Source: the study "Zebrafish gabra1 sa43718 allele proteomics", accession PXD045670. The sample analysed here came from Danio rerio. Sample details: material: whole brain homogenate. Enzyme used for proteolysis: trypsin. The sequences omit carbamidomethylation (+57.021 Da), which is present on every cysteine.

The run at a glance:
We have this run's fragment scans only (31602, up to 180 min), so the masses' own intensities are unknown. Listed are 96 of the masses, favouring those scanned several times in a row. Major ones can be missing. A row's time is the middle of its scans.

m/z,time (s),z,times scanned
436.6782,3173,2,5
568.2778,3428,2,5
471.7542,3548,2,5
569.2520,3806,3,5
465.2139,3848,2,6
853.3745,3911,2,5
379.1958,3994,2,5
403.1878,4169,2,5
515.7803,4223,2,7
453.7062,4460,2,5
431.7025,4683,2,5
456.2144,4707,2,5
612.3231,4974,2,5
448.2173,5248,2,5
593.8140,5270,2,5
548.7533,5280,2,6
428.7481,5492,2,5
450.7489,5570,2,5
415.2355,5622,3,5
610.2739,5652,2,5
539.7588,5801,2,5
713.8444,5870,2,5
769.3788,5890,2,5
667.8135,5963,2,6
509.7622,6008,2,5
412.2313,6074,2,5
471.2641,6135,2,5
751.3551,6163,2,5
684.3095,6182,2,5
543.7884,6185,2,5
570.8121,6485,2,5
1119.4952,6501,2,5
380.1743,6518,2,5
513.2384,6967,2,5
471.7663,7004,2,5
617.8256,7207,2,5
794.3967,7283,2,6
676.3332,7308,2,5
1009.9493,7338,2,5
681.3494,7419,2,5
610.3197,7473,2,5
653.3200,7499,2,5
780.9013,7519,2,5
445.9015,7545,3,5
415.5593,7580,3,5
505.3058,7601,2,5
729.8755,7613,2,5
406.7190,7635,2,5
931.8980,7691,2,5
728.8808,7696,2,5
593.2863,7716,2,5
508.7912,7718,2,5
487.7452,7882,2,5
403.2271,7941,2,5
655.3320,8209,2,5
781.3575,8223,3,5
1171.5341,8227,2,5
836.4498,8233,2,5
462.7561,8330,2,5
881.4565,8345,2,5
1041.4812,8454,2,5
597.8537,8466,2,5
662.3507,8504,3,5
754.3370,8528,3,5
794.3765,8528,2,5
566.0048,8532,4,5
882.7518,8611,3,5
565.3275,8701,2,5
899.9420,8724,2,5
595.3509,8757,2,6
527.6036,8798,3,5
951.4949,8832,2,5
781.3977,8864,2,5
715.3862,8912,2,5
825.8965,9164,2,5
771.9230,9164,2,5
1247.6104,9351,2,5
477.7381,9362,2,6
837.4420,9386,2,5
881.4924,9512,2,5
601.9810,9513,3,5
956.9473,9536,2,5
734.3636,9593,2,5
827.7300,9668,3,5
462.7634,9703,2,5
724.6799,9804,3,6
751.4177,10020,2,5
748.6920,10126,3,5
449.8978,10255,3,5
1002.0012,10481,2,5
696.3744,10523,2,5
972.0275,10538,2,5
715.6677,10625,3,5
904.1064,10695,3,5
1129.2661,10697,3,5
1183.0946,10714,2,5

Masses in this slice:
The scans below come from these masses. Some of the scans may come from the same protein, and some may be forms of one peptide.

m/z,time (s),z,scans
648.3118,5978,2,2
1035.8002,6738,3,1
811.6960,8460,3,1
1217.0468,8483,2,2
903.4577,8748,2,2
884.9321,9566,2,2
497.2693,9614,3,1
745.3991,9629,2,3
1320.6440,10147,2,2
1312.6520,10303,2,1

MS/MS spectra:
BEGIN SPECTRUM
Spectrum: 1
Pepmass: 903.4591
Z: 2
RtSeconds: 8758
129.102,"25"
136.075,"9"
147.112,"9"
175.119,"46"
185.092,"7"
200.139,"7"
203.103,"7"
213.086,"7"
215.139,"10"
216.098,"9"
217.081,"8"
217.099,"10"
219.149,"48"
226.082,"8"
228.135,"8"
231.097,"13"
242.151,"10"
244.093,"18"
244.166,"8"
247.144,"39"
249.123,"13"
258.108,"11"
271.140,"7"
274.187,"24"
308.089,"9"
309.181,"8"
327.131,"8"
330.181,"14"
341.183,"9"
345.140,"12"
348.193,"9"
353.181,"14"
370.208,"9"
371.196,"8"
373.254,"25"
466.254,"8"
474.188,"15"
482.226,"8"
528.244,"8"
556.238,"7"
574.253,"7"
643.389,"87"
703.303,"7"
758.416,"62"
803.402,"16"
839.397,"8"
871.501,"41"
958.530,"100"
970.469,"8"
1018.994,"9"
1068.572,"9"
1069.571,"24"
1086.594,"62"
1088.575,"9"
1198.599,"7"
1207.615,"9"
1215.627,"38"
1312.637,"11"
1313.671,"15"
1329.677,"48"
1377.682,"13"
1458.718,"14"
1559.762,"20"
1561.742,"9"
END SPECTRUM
Proposed sequence: VFTENEQSLDGNVVVR
ID confidence: 0.99
From: Neural cell adhesion molecule 1a isoform X3 (ncam1a, A0AB32TG64)
Ion assignments: 175.119: y1, 274.187: y2, 373.254: y3, 643.389: y6, 758.416: y7, 871.501: y8, 958.530: y9, 1086.594: y10, 1215.627: y11, 1329.677: y12, 1458.718: y13, 1559.762: y14, 247.144: b2, 348.193: b3, 1068.572: y10-18, 1069.571: y10-17, 1198.599: y11-17, 1312.637: y12-17, 330.181: b3-18, 574.253: b5-17, 219.149: a2, 203.103: internal TE-28, 213.086: internal TE-18, 216.098: internal QS, 226.082: internal EN-18, 231.097: internal TE, 244.093: internal EN, 249.123: internal FT, 258.108: internal EQ, 271.140: internal GNV, 327.131: internal TEN-18, 345.140: internal TEN, 370.208: internal GNVV

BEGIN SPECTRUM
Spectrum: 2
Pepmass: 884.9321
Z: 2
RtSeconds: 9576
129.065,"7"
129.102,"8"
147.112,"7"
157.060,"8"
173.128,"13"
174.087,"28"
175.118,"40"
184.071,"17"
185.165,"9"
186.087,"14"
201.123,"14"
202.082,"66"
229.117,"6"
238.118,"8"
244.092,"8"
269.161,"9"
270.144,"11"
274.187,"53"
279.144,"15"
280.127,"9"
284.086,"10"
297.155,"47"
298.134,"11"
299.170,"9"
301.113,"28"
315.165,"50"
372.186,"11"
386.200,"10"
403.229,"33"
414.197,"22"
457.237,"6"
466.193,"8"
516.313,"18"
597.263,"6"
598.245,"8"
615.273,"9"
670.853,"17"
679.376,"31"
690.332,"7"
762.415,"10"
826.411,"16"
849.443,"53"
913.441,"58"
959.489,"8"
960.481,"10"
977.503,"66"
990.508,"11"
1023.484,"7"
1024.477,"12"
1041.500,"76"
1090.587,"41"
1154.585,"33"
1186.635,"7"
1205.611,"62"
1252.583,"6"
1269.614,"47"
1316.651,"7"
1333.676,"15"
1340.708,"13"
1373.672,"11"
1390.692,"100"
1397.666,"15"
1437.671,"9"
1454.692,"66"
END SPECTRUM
Proposed sequence: NSIGQDIQSM(ox)YLEVR
ID confidence: 0.99
From: Neural cell adhesion molecule 1a isoform X3 (ncam1a, A0AB32TG64)
Ion assignments: 175.118: y1, 274.187: y2, 403.229: y3, 516.313: y4, 679.376: y5, 826.411: y6, 913.441: y7, 1041.500: y8, 1154.585: y9, 1269.614: y10, 1397.666: y11, 1454.692: y12, 202.082: b2, 315.165: b3, 372.186: b4, 615.273: b6, 386.200: y3-17, 762.415: y6-64, 849.443: y7-64, 977.503: y8-64, 1023.484: y8-18, 1024.477: y8-17, 1090.587: y9-64, 1205.611: y10-64, 1252.583: y10-17, 1333.676: y11-64, 690.332: y11-18(2+), 1390.692: y12-64, 1437.671: y12-17, 184.071: b2-18, 297.155: b3-18, 597.263: b6-18, 598.245: b6-17, 174.087: a2, 173.128: internal SI-28, 186.087: internal GQ, 201.123: internal SI, 229.117: internal DI, 244.092: internal QD, 299.170: internal IGQ, 301.113: internal GQD, 414.197: internal IGQD

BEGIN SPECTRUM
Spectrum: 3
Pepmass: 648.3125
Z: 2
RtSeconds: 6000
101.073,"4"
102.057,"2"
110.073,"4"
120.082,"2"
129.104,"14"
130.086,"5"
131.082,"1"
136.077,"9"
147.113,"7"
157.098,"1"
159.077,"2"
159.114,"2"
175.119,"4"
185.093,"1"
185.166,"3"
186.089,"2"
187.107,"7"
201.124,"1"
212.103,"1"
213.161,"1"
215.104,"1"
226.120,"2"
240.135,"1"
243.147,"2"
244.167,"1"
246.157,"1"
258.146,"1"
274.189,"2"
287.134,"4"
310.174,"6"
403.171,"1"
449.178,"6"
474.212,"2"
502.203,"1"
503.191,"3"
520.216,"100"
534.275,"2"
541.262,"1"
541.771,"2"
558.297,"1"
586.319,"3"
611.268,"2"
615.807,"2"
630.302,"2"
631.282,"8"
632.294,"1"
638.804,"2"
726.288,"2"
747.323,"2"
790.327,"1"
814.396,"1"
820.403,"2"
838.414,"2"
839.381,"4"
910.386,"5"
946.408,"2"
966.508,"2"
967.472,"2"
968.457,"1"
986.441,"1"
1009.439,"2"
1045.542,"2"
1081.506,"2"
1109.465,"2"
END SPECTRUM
Proposed sequence: DVNKLDEGDYK
ID confidence: 0.99
From: Neural cell adhesion molecule 1a isoform X3 (ncam1a, A0AB32TG64)
Ion assignments: 147.113: y1, 310.174: y2, 611.268: y5, 726.288: y6, 839.381: y7, 967.472: y8, 1081.506: y9, 541.262: y9(2+), 215.104: b2, 814.396: b7, 986.441: b9, 129.104: y1-18, 130.086: y1-17, 187.107: a2, 102.057: imm(E), 136.077: imm(Y)

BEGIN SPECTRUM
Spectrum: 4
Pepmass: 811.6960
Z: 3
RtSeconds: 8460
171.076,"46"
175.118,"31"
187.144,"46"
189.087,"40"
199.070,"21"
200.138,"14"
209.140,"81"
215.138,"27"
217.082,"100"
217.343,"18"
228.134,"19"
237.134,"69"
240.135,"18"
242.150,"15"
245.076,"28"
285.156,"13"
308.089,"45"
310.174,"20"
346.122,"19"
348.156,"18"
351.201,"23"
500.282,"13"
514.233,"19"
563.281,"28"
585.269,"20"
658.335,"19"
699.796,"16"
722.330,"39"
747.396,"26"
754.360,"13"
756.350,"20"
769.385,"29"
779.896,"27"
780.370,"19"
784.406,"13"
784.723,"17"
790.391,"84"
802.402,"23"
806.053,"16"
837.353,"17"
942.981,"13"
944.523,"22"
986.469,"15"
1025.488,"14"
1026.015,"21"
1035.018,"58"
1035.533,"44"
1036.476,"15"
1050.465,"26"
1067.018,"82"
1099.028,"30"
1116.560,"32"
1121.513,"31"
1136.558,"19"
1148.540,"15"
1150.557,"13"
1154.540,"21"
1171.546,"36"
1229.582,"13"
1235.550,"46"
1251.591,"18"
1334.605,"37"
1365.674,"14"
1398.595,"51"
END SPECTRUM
Proposed sequence: TDESSSTLTIYNANVDHAGM(ox)YK
ID confidence: 0.90
From: Neural cell adhesion molecule 1a isoform X3 (ncam1a, A0AB32TG64)
Ion assignments: 310.174: y2, 514.233: y4, 585.269: y5, 722.330: y6, 837.353: y7, 1050.465: y9, 1121.513: y10, 1235.550: y11, 1398.595: y12, 699.796: y12(2+), 756.350: y13(2+), 217.082: b2, 346.122: b3, 986.469: y9-64, 1171.546: y11-64, 1334.605: y12-64, 199.070: b2-18, 189.087: a2, 285.156: internal ANV

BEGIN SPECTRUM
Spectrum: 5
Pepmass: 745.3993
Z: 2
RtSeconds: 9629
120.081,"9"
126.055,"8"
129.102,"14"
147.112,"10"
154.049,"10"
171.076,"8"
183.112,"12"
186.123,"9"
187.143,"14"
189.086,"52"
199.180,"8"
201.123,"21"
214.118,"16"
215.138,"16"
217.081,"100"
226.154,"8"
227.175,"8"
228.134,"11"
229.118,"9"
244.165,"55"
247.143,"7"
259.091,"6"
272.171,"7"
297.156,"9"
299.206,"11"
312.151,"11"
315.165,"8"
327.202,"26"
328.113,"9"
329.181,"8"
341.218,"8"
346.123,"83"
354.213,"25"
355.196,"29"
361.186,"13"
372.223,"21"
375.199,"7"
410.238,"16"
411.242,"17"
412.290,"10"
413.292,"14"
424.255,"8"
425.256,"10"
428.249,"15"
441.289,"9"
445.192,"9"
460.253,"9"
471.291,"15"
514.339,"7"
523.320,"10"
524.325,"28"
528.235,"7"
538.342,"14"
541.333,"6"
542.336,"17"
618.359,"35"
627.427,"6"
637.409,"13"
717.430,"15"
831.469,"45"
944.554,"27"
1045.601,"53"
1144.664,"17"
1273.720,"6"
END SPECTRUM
Proposed sequence: SEEVTLNVFVQPK
ID confidence: 0.99
From: Neural cell adhesion molecule 1a isoform X3 (ncam1a, A0AB32TG64)
Ion assignments: 147.112: y1, 244.165: y2, 372.223: y3, 471.291: y4, 618.359: y5, 717.430: y6, 831.469: y7, 944.554: y8, 1045.601: y9, 1144.664: y10, 1273.720: y11, 217.081: b2, 346.123: b3, 445.192: b4, 129.102: y1-18, 226.154: y2-18, 354.213: y3-18, 355.196: y3-17, 328.113: b3-18, 189.086: a2, 183.112: internal VT-18, 186.123: internal NV-28, 187.143: internal TL-28, 201.123: internal VT, 214.118: internal NV, 215.138: internal TL, 228.134: internal LN, 229.118: internal EV, 247.143: internal VF, 259.091: internal EE, 327.202: internal LNV, 329.181: internal TLN, 361.186: internal NVF, 375.199: internal FVQ, 428.249: internal VTLN, 460.253: internal NVFV, 120.081: imm(F)

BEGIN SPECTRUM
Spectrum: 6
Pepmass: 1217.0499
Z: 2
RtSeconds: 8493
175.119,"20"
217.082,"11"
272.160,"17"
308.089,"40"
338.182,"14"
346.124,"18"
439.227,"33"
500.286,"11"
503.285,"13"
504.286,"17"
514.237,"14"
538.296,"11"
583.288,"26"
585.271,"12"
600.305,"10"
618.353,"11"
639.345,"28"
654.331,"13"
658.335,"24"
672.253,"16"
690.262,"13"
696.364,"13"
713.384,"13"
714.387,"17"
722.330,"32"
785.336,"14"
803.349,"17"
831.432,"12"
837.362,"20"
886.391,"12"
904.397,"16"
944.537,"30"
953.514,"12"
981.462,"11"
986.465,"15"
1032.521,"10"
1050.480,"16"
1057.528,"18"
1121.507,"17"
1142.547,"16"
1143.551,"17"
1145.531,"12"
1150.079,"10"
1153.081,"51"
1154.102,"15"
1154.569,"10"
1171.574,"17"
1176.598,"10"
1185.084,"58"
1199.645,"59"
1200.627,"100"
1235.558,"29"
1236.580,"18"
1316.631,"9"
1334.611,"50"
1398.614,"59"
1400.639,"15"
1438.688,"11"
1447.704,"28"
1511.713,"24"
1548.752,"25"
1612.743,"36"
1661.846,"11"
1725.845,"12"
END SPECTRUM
Same neutral mass as scan 4, in a different charge state. Shared peaks include that scan's y4, y5, y6, y7, y9, y10, y11 and y12.
Proposed sequence: TDESSSTLTIYNANVDHAGM(ox)YK
ID confidence: 0.99
From: Neural cell adhesion molecule 1a isoform X3 (ncam1a, A0AB32TG64)
Ion assignments: 514.237: y4, 585.271: y5, 722.330: y6, 837.362: y7, 1050.480: y9, 1121.507: y10, 1235.558: y11, 1398.614: y12, 1511.713: y13, 1612.743: y14, 1725.845: y15, 217.082: b2, 346.124: b3, 658.335: y6-64, 986.465: y9-64, 1334.611: y12-64, 1447.704: y13-64, 1548.752: y14-64, 690.262: b7-18, 803.349: b8-18, 904.397: b9-18

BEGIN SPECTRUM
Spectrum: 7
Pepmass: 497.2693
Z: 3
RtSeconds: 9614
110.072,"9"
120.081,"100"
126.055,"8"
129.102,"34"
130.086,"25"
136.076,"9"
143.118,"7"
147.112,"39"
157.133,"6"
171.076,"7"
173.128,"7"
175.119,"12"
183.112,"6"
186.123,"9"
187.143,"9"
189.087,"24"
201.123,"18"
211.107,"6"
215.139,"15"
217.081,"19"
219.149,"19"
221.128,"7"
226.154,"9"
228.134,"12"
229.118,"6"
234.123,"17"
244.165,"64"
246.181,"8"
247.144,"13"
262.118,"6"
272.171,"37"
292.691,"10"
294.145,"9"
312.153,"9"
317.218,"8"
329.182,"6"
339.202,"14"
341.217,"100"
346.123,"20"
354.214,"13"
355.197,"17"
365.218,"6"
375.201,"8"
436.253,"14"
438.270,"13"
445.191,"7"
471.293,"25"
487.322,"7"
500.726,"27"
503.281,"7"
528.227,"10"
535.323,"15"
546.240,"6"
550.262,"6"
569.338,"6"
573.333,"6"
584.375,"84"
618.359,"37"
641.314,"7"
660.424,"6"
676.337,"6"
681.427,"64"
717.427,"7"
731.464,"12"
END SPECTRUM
Same neutral mass as scan 5, in a different charge state and at about the same time. The peaks in common include that scan's b2, b3, b4, y1, y2, y4, y5 and y6.
Proposed sequence: SEEVTLNVFVQPK
ID confidence: 0.99
From: Neural cell adhesion molecule 1a isoform X3 (ncam1a, A0AB32TG64)
Ion assignments: 147.112: y1, 244.165: y2, 471.293: y4, 618.359: y5, 717.427: y6, 217.081: b2, 346.123: b3, 445.191: b4, 546.240: b5, 129.102: y1-18, 130.086: y1-17, 226.154: y2-18, 354.214: y3-18, 355.197: y3-17, 528.227: b5-18, 641.314: b6-18, 189.087: a2, 329.182: internal TLN, 375.201: internal FVQ, 120.081: imm(F)

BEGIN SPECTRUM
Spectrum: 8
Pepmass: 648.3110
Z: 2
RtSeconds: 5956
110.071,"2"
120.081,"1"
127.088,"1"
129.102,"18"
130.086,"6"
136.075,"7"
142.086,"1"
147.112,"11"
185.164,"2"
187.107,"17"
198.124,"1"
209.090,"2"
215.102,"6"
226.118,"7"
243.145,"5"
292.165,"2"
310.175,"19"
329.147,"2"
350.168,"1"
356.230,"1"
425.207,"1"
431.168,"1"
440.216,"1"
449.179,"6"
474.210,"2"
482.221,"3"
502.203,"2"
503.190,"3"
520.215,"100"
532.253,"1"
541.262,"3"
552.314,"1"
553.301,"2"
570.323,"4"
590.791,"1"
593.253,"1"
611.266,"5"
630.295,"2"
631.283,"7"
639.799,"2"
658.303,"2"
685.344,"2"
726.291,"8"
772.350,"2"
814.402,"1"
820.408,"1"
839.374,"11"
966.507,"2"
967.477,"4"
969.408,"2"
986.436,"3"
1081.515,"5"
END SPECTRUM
The same precursor as scan 3. Shared peaks include scan 3's y1, y2, y5, y6, y7, y8, y9 and y9(2+).
Proposed sequence: DVNKLDEGDYK
ID confidence: 0.99
From: Neural cell adhesion molecule 1a isoform X3 (ncam1a, A0AB32TG64)
Ion assignments: 147.112: y1, 310.175: y2, 425.207: y3, 482.221: y4, 611.266: y5, 726.291: y6, 839.374: y7, 967.477: y8, 1081.515: y9, 541.262: y9(2+), 590.791: y10(2+), 215.102: b2, 329.147: b3, 570.323: b5, 685.344: b6, 814.402: b7, 986.436: b9, 129.102: y1-18, 130.086: y1-17, 292.165: y2-18, 593.253: y5-18, 532.253: y9-18(2+), 440.216: b4-17, 552.314: b5-18, 553.301: b5-17, 969.408: b9-17, 187.107: a2, 639.799: p-17(2+), 243.145: internal NK, 356.230: internal NKL, 136.075: imm(Y)

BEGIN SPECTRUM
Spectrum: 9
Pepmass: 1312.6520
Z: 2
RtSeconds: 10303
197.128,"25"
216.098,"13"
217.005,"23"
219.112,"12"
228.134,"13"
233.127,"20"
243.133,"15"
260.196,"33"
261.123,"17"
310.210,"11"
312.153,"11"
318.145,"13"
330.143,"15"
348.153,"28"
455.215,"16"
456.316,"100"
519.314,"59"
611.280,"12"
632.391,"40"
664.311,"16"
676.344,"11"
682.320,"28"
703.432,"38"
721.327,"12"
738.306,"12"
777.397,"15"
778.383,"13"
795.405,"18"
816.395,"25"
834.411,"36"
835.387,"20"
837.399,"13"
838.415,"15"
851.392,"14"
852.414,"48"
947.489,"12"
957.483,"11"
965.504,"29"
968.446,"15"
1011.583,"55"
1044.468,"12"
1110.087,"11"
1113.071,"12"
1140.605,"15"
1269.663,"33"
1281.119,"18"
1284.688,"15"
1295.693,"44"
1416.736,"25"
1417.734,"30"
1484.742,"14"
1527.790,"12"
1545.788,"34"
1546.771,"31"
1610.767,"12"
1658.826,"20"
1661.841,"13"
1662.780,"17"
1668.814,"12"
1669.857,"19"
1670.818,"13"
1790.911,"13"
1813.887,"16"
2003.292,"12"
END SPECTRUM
Proposed sequence: VEPYSSTAMIEFEEPASSGGVPVLK
ID confidence: 0.90
From: Neural cell adhesion molecule 1a isoform X3 (ncam1a, A0AB32TG64)
Ion assignments: 260.196: y2, 456.316: y4, 1011.583: y11, 1269.663: y13, 1416.736: y14, 1545.788: y15, 835.387: b8, 1527.790: y15-18, 310.210: internal PVL, 330.143: internal PYS-18, 348.153: internal PYS, 1417.734: y14 M+1

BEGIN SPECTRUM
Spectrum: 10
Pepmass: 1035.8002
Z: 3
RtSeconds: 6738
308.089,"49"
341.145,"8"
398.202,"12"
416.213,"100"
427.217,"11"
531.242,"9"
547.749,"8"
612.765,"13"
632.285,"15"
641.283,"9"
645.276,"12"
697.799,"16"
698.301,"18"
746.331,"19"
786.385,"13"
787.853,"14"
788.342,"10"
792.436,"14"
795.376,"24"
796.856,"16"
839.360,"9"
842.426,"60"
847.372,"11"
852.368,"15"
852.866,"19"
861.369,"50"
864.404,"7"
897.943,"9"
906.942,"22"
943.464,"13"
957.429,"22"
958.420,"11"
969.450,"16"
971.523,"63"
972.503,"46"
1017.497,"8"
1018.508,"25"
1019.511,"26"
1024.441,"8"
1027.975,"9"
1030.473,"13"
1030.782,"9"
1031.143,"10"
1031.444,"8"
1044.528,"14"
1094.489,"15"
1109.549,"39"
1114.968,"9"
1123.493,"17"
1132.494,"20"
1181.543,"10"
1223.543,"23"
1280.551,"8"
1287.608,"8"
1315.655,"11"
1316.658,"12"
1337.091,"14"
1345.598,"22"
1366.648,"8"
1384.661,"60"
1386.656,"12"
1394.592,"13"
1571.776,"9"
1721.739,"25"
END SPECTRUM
Proposed sequence: TEEERTPNHEGGGPTEPNETTPLTDPDGK
ID confidence: 0.99
From: a variant or close relative of Neural cell adhesion molecule 1a isoform X3 (ncam1a, A0AB32TG64)
Ion assignments: 416.213: y4, 531.242: y5, 632.285: y6, 842.426: y8, 943.464: y9, 1044.528: y10, 1287.608: y12, 1384.661: y13, 645.276: b5, 746.331: b6, 957.429: b8, 1094.489: b9, 547.749: b9(2+), 1223.543: b10, 1280.551: b11, 1394.592: b13, 697.799: b13(2+), 796.856: b15(2+), 1721.739: b16, 861.369: b16(2+), 1031.444: b19(2+), 1132.494: b21(2+), 1345.598: b25(2+), 398.202: y4-18, 1366.648: y13-18, 787.853: b15-18(2+), 788.342: b15-17(2+), 852.368: b16-18(2+), 852.866: b16-17(2+), 958.420: b18-17(2+), 1123.493: b21-18(2+), 1337.091: b25-17(2+), 341.145: internal EPN, 427.217: internal PLTD, 698.301: b13(2+) M+1

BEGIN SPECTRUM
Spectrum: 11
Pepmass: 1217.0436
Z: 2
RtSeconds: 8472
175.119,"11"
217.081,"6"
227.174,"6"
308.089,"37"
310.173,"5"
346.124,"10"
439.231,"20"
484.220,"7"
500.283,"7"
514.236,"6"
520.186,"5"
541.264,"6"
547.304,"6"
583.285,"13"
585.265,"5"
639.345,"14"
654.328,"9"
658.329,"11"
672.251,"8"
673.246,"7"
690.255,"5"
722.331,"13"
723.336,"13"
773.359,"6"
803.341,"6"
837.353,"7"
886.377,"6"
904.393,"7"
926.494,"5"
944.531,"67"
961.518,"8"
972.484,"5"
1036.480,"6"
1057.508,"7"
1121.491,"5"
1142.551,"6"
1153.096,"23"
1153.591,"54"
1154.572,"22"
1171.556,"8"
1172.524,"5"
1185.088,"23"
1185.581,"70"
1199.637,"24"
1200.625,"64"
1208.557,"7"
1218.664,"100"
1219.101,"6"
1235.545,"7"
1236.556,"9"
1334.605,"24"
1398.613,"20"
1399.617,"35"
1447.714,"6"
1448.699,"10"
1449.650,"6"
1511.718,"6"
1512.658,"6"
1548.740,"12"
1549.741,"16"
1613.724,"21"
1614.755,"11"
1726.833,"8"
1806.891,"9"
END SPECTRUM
The same neutral mass as scan 4, in a different charge state and at about the same time. Recurring here: that scan's y2, y4, y5, y6, y7, y10, y11 and y12.
Proposed sequence: TDESSSTLTIYNANVDHAGM(ox)YK
ID confidence: 0.90
From: Neural cell adhesion molecule 1a isoform X3 (ncam1a, A0AB32TG64)
Ion assignments: 310.173: y2, 514.236: y4, 585.265: y5, 722.331: y6, 837.353: y7, 1121.491: y10, 1235.545: y11, 1398.613: y12, 1511.718: y13, 217.081: b2, 346.124: b3, 520.186: b5, 658.329: y6-64, 773.359: y7-64, 1057.508: y10-64, 1334.605: y12-64, 1548.740: y14-64, 690.255: b7-18, 803.341: b8-18, 904.393: b9-18, 1208.557: p-17(2+), 1236.556: y11 M+1, 1549.741: y14-64 M+1

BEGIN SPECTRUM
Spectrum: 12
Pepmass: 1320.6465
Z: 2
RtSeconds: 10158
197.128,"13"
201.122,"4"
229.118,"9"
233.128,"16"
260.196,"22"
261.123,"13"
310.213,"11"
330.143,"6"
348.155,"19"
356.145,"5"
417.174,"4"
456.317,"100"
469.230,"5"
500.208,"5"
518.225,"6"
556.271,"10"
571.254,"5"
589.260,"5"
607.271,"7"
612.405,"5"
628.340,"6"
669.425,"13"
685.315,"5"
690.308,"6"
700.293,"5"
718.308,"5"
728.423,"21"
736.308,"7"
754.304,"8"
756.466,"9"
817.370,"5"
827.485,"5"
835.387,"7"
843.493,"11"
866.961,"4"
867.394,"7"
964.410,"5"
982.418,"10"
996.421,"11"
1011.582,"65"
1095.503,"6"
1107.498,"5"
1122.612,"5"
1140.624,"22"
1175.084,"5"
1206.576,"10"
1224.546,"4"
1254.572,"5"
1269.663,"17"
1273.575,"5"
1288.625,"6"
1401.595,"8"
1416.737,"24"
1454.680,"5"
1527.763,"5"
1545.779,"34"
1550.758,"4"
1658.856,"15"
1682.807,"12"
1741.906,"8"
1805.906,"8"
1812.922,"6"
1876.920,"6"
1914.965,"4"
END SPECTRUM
Compared with scan 9, the neutral mass is about 15.99 Da heavier. The peaks in common include that scan's b8, y2, y4, y11, y13, y14 and y15.
Proposed sequence: VEPYSSTAM(ox)IEFEEPASSGGVPVLK
ID confidence: 0.99
From: Neural cell adhesion molecule 1a isoform X3 (ncam1a, A0AB32TG64)
Ion assignments: 260.196: y2, 456.317: y4, 612.405: y6, 669.425: y7, 756.466: y8, 843.493: y9, 1011.582: y11, 1140.624: y12, 1269.663: y13, 1416.737: y14, 1545.779: y15, 1658.856: y16, 1805.906: y17, 1876.920: y18, 1206.576: y23(2+), 229.118: b2, 835.387: b8, 982.418: b9, 1095.503: b10, 1224.546: b11, 1122.612: y12-18, 1527.763: y15-18, 1741.906: y17-64, 817.370: b8-18, 964.410: b9-18, 201.122: a2, 197.128: internal VP, 233.128: internal PY-28, 261.123: internal PY, 310.213: internal PVL, 330.143: internal PYS-18, 348.155: internal PYS, 356.145: internal EEP, 607.271: internal PYSSTA

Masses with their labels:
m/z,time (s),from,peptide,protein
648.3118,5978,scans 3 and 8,DVNKLDEGDYK,ncam1a
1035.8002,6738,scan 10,TEEERTPNHEGGGPTEPNETTPLTDPDGK,a variant or close relative of ncam1a
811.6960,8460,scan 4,TDESSSTLTIYNANVDHAGM(ox)YK,ncam1a
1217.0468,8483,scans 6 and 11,TDESSSTLTIYNANVDHAGM(ox)YK,ncam1a
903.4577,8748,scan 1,VFTENEQSLDGNVVVR,ncam1a
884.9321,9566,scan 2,NSIGQDIQSM(ox)YLEVR,ncam1a
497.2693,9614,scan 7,SEEVTLNVFVQPK,ncam1a
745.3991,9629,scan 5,SEEVTLNVFVQPK,ncam1a
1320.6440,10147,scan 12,VEPYSSTAM(ox)IEFEEPASSGGVPVLK,ncam1a
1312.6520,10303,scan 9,VEPYSSTAMIEFEEPASSGGVPVLK,ncam1a

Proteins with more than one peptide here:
- Scans 1, 2, 3, 4, 5, 6, 7, 8, 9, 10, 11 and 12: 7 peptides of Neural cell adhesion molecule 1a isoform X3 (ncam1a, A0AB32TG64) or of its close relatives.